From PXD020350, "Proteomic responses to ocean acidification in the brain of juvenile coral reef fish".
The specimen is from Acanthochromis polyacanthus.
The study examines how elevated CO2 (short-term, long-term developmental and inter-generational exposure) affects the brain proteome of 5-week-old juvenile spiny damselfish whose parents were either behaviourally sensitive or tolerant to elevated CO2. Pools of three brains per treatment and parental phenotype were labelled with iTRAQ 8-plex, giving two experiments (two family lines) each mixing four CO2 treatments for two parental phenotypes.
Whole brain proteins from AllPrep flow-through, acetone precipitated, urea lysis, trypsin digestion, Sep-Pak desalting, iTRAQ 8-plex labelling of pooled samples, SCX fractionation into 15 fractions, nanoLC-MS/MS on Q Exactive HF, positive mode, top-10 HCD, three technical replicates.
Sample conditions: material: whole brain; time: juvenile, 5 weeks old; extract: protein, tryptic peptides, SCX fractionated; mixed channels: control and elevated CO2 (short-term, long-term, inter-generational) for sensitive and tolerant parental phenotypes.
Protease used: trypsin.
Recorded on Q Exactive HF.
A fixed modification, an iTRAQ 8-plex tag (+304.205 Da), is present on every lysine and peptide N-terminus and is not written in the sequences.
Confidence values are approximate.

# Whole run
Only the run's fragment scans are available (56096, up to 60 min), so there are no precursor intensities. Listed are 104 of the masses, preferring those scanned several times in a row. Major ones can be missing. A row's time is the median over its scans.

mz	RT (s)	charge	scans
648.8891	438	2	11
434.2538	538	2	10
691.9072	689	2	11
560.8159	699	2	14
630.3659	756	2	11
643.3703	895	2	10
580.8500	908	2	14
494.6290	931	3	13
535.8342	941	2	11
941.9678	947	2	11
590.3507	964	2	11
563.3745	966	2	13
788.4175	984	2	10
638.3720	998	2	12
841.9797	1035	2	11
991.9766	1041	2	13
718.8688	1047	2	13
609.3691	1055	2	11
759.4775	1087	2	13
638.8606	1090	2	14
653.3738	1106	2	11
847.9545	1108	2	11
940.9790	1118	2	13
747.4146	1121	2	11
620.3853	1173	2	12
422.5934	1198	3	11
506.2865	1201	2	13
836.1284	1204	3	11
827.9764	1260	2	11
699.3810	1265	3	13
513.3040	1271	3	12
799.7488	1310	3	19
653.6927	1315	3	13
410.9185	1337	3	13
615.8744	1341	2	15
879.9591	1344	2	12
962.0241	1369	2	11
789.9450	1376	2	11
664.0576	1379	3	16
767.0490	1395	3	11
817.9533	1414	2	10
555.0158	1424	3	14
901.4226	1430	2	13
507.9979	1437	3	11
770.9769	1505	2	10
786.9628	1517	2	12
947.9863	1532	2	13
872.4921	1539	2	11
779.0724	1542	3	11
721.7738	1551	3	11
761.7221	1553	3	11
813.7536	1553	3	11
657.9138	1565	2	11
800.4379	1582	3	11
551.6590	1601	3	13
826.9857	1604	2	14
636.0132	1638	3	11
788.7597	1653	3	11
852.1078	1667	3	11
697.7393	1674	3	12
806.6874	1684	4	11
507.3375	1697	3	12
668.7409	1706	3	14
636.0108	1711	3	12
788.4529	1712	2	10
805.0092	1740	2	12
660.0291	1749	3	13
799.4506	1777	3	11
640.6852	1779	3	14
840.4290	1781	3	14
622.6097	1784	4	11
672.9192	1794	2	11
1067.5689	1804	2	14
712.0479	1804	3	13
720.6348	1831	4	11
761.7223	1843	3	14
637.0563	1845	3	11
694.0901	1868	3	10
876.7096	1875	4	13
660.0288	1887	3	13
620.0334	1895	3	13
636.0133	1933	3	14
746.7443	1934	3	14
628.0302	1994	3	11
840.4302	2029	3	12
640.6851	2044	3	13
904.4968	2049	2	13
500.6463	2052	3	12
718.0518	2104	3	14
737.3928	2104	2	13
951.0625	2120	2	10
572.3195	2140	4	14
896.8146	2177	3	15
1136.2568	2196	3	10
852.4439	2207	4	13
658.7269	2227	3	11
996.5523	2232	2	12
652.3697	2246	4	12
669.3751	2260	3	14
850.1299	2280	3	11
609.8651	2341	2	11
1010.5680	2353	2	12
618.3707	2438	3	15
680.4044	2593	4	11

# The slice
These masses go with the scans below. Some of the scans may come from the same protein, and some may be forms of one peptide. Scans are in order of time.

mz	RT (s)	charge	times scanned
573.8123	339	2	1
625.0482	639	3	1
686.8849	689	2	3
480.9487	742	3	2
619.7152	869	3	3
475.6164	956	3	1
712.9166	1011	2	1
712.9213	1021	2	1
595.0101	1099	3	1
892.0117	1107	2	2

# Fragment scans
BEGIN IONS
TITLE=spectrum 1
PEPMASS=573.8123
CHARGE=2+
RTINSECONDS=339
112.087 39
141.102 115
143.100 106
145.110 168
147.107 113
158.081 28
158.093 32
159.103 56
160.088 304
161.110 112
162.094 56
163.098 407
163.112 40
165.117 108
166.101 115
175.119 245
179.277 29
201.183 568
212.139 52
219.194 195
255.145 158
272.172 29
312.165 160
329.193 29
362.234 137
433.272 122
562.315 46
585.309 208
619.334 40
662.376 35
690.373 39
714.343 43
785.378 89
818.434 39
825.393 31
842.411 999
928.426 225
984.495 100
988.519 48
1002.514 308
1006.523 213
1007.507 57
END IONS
Identified fragments: y(1) +R (175.119), y(2) +P (272.172), y(3) +G (329.193), y(6) +GAQ (585.309), b(1) +G (362.234), b(2) +A (433.272), b(3) +E (562.315), b(4) +G (619.334), b(5) +A (690.373), b(6) +Q (818.434), y(1)-NH3 (158.093), y(2)-NH3 (255.145), y(3)-NH3 (312.165), a(5) (662.376), immonium R-NH3 (112.087)
ID: GAEGAQGPR, confident
From: Collagen, type II, alpha 1a (A0A3Q1EE34)

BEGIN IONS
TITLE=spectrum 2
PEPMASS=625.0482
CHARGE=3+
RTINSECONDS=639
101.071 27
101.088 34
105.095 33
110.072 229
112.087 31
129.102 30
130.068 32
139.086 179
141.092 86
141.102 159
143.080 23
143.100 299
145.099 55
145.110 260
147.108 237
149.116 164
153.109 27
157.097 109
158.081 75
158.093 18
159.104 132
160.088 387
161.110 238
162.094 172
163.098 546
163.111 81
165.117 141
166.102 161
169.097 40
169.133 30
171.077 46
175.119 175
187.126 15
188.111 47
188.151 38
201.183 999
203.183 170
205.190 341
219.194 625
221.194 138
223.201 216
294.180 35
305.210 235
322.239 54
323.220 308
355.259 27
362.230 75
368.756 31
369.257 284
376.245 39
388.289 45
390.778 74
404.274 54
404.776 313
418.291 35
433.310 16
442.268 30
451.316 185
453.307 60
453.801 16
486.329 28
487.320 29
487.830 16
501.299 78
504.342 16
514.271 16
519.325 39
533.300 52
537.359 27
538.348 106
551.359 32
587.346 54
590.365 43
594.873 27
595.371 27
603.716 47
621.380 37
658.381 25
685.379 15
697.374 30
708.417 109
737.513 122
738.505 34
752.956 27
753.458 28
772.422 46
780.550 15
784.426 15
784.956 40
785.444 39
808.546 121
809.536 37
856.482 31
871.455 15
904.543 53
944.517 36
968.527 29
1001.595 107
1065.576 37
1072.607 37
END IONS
Identified fragments: y(1) +K (451.316), y(2) +S (538.348), y(3) +M(ox) (685.379), y(4) +S (772.422), y(6) +PV (968.527), y(7) +P (1065.576), y(7)²⁺ (533.300), b(1) +K (737.513), b(1)²⁺ (369.257), b(2) +A (808.546), b(2)²⁺ (404.776), b(3)²⁺ +P (453.307), b(5)²⁺ +PV (551.359), b(6)²⁺ +S (594.873), y(3)-CH4SO (621.380), y(4)-CH4SO (708.417), y(7)-CH4SO²⁺ (501.299), a(2) (780.550), precursor-CH4SO³⁺ (603.716), intact tag (305.210), b(6)²⁺ iso1 (595.371)
ID: KAPPVSM(ox)SK, probable
From: Si:dkey-276j7.1 (A0A3Q1EX64)

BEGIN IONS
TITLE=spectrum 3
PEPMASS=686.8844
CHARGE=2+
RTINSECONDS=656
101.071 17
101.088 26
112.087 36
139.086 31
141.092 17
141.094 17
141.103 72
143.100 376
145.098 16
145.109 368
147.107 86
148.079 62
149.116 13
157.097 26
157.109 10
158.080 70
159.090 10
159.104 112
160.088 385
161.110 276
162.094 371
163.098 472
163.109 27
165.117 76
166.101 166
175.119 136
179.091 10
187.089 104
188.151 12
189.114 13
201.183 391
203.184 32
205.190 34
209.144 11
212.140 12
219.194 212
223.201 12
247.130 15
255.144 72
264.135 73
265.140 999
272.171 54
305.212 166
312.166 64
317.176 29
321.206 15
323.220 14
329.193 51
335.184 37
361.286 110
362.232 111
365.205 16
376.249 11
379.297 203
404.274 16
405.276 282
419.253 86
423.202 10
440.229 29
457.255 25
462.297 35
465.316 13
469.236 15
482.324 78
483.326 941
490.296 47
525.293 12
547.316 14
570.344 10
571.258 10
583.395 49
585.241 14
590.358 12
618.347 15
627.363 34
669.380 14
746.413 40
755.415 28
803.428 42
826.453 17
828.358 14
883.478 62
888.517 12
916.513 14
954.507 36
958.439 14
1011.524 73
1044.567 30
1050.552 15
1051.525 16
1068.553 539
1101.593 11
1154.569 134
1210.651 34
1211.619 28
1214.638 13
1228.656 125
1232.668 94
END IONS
Identified fragments: y(1) +R (175.119), y(2) +P (272.171), y(3) +G (329.193), y(4) +Q (457.255), y(5) +L (570.344), y(6) +G (627.363), y(7) +Q (755.415), y(8) +A (826.453), y(9) +G (883.478), y(10) +A (954.507), y(11) +G (1011.524), b(1) +G (362.232), b(2) +G (419.253), b(3) +A (490.296), b(4) +G (547.316), b(5) +A (618.347), b(6) +Q (746.413), b(7) +G (803.428), b(8) +L (916.513), b(9) +Q (1044.567), b(10) +G (1101.593), y(1)-H2O (157.109), y(2)-NH3 (255.144), y(3)-NH3 (312.166), y(4)-NH3 (440.229), a(3) (462.297), a(5) (590.358), a(8) (888.517), immonium Q (101.071), immonium R-NH3 (112.087), intact tag (305.212)
ID: GGAGAQGLQGPR, probable
From: Collagen, type II, alpha 1a (A0A3Q1EE34)

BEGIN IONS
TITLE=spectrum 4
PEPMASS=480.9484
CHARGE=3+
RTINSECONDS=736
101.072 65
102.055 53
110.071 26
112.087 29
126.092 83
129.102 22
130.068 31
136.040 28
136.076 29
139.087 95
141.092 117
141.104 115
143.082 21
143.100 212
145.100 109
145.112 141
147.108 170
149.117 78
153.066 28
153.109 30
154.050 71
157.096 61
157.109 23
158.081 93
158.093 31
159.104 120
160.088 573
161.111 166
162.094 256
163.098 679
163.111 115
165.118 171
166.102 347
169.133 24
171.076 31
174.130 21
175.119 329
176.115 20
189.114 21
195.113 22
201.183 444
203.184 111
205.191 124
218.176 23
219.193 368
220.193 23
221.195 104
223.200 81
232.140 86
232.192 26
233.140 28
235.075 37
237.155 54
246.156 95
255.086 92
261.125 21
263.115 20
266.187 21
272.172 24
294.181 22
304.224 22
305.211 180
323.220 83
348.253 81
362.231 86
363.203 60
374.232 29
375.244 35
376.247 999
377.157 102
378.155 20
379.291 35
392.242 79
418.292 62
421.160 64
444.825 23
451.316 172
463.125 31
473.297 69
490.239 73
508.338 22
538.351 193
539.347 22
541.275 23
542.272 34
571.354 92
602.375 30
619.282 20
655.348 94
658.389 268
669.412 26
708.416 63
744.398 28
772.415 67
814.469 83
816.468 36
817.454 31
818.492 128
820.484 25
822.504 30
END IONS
Relative to scan 2, this peptide measures about 432.30 Da lighter. Recurring here: that scan's y(1), y(2) and y(4). Shifted by that mass: scan 2's b(2) to 376.247 (b(1) here).
Identified fragments: y(1) +K (451.316), y(2) +S (538.351), y(4) +SM(ox) (772.415), b(1) +A (376.247), b(2) +P (473.297), b(4) +PV (669.412), y(4)-CH4SO (708.416), a(1) (348.253), intact tag (305.211)
ID: APPVSM(ox)SK, confident
From: Si:dkey-276j7.1 (A0A3Q1EX64)

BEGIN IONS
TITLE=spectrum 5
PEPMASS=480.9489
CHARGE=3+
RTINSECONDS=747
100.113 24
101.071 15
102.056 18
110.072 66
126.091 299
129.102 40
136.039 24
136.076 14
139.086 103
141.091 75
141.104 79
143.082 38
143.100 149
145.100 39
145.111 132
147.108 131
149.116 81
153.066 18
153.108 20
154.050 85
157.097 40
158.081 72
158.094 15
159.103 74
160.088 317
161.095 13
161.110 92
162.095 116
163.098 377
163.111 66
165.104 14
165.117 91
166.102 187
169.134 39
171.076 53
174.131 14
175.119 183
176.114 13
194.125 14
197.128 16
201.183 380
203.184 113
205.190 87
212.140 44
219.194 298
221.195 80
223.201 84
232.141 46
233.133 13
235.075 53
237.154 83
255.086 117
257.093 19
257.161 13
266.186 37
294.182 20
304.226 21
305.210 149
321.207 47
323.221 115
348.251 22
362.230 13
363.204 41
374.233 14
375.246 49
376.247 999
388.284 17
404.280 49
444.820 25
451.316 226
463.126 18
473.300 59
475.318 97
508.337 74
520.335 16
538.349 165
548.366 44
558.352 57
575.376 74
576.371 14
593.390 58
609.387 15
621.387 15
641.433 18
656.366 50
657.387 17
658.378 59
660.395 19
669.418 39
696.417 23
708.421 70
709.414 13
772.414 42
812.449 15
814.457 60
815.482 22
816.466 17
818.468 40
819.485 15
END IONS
The same precursor as scan 4 and at about the same time. Recurring here: scan 4's b(1), b(2), b(4), y(1), y(2) and y(4).
Identified fragments: y(1) +K (451.316), y(2) +S (538.349), y(4) +SM(ox) (772.414), b(1) +A (376.247), b(2) +P (473.300), b(4) +PV (669.418), y(2)-H2O (520.335), y(3)-CH4SO (621.387), y(4)-CH4SO (708.421), a(1) (348.251), int(PPV) (294.182), intact tag (305.210)
ID: APPVSM(ox)SK, confident
From: Si:dkey-276j7.1 (A0A3Q1EX64)

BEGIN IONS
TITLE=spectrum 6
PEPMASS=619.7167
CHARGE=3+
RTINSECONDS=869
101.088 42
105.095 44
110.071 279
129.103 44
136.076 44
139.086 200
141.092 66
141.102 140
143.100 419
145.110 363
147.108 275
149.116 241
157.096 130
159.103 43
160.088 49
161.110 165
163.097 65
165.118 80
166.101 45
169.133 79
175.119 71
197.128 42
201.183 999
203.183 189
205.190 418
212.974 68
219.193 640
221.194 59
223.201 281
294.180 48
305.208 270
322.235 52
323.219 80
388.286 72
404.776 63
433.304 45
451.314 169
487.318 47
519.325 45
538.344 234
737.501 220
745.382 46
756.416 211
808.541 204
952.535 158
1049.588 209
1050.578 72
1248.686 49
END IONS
Relative to scan 2, this peptide measures about 15.99 Da lighter. The peaks in common include that scan's b(1), b(2), b(2)²⁺, y(1) and y(2). Moved by the same mass: that scan's y(4) to 756.416, y(6) to 952.535, y(7) to 1049.588.
Identified fragments: y(1) +K (451.314), y(2) +S (538.344), y(4) +SM (756.416), y(6) +PV (952.535), y(7) +P (1049.588), b(1) +K (737.501), b(2) +A (808.541), b(2)²⁺ (404.776), y(1)-H2O (433.304), intact tag (305.208)
ID: KAPPVSMSK, confident
From: Si:dkey-276j7.1 (A0A3Q1EX64)

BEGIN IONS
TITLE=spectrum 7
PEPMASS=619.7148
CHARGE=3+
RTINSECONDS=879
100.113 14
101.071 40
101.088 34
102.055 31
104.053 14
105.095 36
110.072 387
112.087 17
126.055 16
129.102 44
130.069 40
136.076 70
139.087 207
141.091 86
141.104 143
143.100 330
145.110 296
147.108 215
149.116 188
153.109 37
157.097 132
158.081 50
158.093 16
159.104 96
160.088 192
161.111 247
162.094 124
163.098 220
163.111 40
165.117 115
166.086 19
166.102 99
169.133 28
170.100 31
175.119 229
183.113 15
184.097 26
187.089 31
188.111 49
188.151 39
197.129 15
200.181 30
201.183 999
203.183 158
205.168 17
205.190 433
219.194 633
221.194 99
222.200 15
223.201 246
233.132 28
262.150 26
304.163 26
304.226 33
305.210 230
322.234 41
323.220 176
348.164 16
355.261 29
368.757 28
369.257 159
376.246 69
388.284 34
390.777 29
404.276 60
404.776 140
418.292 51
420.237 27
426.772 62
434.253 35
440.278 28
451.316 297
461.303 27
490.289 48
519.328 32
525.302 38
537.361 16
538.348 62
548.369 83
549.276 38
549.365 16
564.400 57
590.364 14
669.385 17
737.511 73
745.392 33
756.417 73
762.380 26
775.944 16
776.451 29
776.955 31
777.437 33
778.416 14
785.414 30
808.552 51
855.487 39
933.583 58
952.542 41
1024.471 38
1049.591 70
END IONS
Same precursor as scan 6 and at about the same time. Recurring here: that scan's b(1), b(2), b(2)²⁺, y(1), y(2), y(4), y(6) and y(7).
Identified fragments: y(1) +K (451.316), y(2) +S (538.348), y(3) +M (669.385), y(4) +S (756.417), y(5) +V (855.487), y(6) +P (952.542), y(7) +P (1049.591), y(7)²⁺ (525.302), b(1) +K (737.511), b(1)²⁺ (369.257), b(2) +A (808.552), b(2)²⁺ (404.776), immonium M (104.053), intact tag (305.210)
ID: KAPPVSMSK, probable
From: Si:dkey-276j7.1 (A0A3Q1EX64)

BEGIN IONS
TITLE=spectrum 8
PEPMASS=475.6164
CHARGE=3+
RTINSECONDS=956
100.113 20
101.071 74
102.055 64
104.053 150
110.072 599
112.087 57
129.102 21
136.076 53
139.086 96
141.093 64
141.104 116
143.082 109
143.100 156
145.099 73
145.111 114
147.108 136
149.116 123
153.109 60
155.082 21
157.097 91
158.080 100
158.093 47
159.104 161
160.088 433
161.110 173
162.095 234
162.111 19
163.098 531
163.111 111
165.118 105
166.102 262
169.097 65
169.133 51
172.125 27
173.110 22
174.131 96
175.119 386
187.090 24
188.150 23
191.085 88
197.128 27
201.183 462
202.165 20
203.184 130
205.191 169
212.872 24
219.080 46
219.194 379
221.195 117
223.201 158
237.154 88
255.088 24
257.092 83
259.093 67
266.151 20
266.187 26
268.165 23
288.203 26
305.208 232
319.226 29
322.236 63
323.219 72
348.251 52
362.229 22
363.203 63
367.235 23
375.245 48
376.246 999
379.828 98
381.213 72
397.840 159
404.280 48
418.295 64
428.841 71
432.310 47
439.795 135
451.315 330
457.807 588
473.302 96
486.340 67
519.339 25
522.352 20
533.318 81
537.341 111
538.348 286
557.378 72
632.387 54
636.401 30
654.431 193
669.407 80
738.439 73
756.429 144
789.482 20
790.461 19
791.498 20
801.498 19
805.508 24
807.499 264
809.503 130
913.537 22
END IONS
Against scan 4, the neutral mass is about 16.00 Da lighter. The peaks in common include scan 4's b(1), b(2), y(1) and y(2). Shifted by that mass: scan 4's y(4) to 756.429.
Identified fragments: y(1) +K (451.315), y(2) +S (538.348), y(4) +SM (756.429), b(1) +A (376.246), b(2) +P (473.302), b(5)-H2O (738.439), a(1) (348.251), immonium M (104.053)
ID: APPVSMSK, probable
From: Si:dkey-276j7.1 (A0A3Q1EX64)

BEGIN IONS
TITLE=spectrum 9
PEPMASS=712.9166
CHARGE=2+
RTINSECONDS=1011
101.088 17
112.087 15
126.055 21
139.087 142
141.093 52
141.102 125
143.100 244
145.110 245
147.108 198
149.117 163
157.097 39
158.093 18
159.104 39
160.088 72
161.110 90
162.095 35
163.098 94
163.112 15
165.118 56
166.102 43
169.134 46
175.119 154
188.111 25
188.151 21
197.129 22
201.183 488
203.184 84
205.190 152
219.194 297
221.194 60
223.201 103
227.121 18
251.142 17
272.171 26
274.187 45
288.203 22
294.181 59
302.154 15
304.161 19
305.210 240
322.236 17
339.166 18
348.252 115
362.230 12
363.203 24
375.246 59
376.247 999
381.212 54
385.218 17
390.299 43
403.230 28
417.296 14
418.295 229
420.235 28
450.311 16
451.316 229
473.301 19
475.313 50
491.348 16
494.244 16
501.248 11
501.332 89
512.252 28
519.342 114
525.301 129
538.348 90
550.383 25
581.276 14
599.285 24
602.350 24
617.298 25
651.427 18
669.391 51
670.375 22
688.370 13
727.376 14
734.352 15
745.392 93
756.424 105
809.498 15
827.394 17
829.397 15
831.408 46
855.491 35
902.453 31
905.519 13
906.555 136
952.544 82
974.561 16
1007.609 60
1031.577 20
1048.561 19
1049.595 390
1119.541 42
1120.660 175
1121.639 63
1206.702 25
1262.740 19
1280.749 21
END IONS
The same neutral mass as scan 8, at another charge. Recurring here: that scan's b(1), b(2), y(1), y(2) and y(4).
Identified fragments: y(1) +K (451.316), y(2) +S (538.348), y(3) +M (669.391), y(4) +S (756.424), y(5) +V (855.491), y(6) +P (952.544), y(7) +P (1049.595), y(7)²⁺ (525.301), b(1) +A (376.247), b(2) +P (473.301), y(7)-H2O (1031.577), a(1) (348.252), int(PPV) (294.181), int(PPVS) (381.212), int(PPVSM) (512.252), int(PPVSMS) (599.285), intact tag (305.210)
ID: APPVSMSK, probable
From: Si:dkey-276j7.1 (A0A3Q1EX64)

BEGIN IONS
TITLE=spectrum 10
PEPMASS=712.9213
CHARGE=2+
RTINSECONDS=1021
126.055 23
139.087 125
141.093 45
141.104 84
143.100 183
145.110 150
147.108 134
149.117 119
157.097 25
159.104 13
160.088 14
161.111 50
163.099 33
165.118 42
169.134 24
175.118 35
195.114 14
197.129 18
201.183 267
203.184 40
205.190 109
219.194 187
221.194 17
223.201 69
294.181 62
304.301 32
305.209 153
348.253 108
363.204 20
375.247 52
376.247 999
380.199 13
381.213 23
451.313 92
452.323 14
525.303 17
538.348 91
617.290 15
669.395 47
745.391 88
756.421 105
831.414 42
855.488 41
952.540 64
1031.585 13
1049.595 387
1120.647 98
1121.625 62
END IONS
The same neutral mass as scan 8, in a different charge state. The peaks in common include scan 8's b(1), y(1), y(2) and y(4).
Identified fragments: y(1) +K (451.313), y(2) +S (538.348), y(3) +M (669.395), y(4) +S (756.421), y(5) +V (855.488), y(6) +P (952.540), y(7) +P (1049.595), y(7)²⁺ (525.303), b(1) +A (376.247), y(7)-H2O (1031.585), a(1) (348.253), int(PV-CO) (169.134), int(PP) (195.114), int(PV) (197.129), int(PPV) (294.181), int(PPVS) (381.213), intact tag (305.209)
ID: APPVSMSK, confident
From: Si:dkey-276j7.1 (A0A3Q1EX64)

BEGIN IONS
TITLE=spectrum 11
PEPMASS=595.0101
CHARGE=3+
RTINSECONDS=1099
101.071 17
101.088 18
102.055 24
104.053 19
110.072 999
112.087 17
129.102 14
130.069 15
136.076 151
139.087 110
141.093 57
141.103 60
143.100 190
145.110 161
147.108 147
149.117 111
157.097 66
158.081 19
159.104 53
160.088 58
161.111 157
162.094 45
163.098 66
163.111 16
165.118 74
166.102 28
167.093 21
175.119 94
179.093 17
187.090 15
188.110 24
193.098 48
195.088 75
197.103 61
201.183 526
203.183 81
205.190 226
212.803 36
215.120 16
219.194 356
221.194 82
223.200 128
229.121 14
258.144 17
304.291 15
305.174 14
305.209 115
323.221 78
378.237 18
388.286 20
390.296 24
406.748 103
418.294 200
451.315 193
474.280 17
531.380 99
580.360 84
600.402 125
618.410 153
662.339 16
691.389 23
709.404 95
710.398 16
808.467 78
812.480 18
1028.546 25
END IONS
Identified fragments: y(1) +K (451.315), y(2) +E (580.360), y(3) +E (709.404), y(4) +V (808.467), y(6) +GY (1028.546), b(1) +L (418.294), b(2) +L (531.380), b(3) +S (618.410), b(4)²⁺ +H (378.237), b(5)²⁺ +G (406.748), y(3)-H2O (691.389), b(3)-H2O (600.402), a(1) (390.296), immonium E (102.055), immonium H (110.072), immonium Y (136.076), intact tag (305.209)
ID: LLSHGYVEEK, confident
From: Si:dkey-276j7.1 (A0A3Q1EX64)

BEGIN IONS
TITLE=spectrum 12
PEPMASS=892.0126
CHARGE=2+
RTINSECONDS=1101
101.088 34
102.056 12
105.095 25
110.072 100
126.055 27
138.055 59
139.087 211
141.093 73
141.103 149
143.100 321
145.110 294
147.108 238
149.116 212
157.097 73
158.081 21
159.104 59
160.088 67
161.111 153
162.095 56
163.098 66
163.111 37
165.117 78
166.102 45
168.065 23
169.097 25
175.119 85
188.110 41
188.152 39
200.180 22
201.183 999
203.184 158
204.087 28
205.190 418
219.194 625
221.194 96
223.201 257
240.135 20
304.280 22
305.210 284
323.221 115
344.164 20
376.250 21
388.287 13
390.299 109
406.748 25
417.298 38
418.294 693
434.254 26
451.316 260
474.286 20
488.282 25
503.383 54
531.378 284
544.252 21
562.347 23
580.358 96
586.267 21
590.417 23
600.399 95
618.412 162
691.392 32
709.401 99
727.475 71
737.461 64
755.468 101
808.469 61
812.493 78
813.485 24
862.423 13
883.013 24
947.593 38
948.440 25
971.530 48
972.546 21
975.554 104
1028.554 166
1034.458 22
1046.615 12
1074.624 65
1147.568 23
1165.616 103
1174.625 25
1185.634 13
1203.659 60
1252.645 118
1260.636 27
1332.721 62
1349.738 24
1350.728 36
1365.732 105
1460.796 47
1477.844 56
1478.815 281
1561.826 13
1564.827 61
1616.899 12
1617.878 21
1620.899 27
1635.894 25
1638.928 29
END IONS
The same neutral mass as scan 11, at another charge and at about the same time. The peaks in common include that scan's b(2), b(3), b(5)²⁺, y(1), y(2), y(3), y(4) and y(6).
Identified fragments: y(1) +K (451.316), y(2) +E (580.358), y(3) +E (709.401), y(4) +V (808.469), y(5) +Y (971.530), y(6) +G (1028.554), y(7) +H (1165.616), y(8) +S (1252.645), y(9) +L (1365.732), b(1) +L (418.294), b(2) +L (531.378), b(3) +S (618.412), b(4) +H (755.468), b(5) +G (812.493), b(5)²⁺ (406.748), b(6) +Y (975.554), b(6)²⁺ (488.282), b(7) +V (1074.624), b(8) +E (1203.659), b(9) +E (1332.721), y(2)-H2O (562.347), y(3)-H2O (691.392), b(3)-H2O (600.399), b(4)-H2O (737.461), a(1) (390.299), a(2) (503.383), a(3) (590.417), a(4) (727.475), precursor-H2O²⁺ (883.013), immonium E (102.056), immonium H (110.072), intact tag (305.210)
ID: LLSHGYVEEK, confident
From: Si:dkey-276j7.1 (A0A3Q1EX64)

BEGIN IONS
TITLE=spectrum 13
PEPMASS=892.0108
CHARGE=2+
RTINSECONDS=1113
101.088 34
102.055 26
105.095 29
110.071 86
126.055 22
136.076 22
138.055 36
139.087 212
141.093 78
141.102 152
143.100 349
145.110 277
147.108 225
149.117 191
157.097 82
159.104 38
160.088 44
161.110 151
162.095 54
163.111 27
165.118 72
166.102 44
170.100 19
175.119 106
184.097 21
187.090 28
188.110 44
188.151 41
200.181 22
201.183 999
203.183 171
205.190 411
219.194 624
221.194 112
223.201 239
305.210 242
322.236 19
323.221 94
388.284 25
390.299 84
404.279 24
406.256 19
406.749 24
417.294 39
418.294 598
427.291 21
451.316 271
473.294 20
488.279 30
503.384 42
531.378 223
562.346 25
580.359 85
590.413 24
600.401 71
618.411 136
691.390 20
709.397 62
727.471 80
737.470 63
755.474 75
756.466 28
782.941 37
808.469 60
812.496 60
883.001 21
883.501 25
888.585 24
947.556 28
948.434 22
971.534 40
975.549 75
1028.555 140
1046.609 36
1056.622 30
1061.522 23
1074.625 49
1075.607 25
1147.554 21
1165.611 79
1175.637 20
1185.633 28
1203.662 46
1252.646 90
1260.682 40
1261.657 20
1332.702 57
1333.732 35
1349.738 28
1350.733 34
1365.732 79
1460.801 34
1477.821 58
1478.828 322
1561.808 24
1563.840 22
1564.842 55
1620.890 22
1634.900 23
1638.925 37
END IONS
Same neutral mass as scan 11, at another charge and at about the same time. Shared peaks include that scan's b(2), b(3), b(5)²⁺, y(1), y(2), y(3), y(4) and y(6).
Identified fragments: y(1) +K (451.316), y(2) +E (580.359), y(3) +E (709.397), y(4) +V (808.469), y(5) +Y (971.534), y(6) +G (1028.555), y(7) +H (1165.611), y(8) +S (1252.646), y(9) +L (1365.732), b(1) +L (418.294), b(2) +L (531.378), b(3) +S (618.411), b(4) +H (755.474), b(5) +G (812.496), b(5)²⁺ (406.749), b(6) +Y (975.549), b(6)²⁺ (488.279), b(7) +V (1074.625), b(8) +E (1203.662), b(9) +E (1332.702), y(2)-H2O (562.346), y(3)-H2O (691.390), b(3)-H2O (600.401), b(7)-H2O (1056.622), a(1) (390.299), a(2) (503.384), a(3) (590.413), a(4) (727.471), a(6) (947.556), precursor-H2O²⁺ (883.001), precursor-NH3²⁺ (883.501), immonium E (102.055), immonium H (110.071), immonium Y (136.076), intact tag (305.210)
ID: LLSHGYVEEK, confident
From: Si:dkey-276j7.1 (A0A3Q1EX64)

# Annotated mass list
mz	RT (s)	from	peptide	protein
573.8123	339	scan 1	GAEGAQGPR	Collagen, type II, alpha 1a (A0A3Q1EE34)
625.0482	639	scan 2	KAPPVSM(ox)SK	Si:dkey-276j7.1 (A0A3Q1EX64)
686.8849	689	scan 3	GGAGAQGLQGPR	Collagen, type II, alpha 1a (A0A3Q1EE34)
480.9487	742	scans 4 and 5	APPVSM(ox)SK	Si:dkey-276j7.1 (A0A3Q1EX64)
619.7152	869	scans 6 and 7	KAPPVSMSK	Si:dkey-276j7.1 (A0A3Q1EX64)
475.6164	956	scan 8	APPVSMSK	Si:dkey-276j7.1 (A0A3Q1EX64)
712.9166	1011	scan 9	APPVSMSK	Si:dkey-276j7.1 (A0A3Q1EX64)
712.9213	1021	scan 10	APPVSMSK	Si:dkey-276j7.1 (A0A3Q1EX64)
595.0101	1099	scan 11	LLSHGYVEEK	Si:dkey-276j7.1 (A0A3Q1EX64)
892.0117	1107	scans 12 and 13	LLSHGYVEEK	Si:dkey-276j7.1 (A0A3Q1EX64)

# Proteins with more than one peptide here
- Scans 1 and 3: 2 peptides of Collagen, type II, alpha 1a (A0A3Q1EE34). These scans cover residues 380-388 and 704-715 of its 1484 residues.
- Scans 2, 4, 5, 6, 7, 8, 9, 10, 11, 12 and 13: 3 peptides of Si:dkey-276j7.1 (A0A3Q1EX64). These scans cover residues 186-204 of its 233 residues.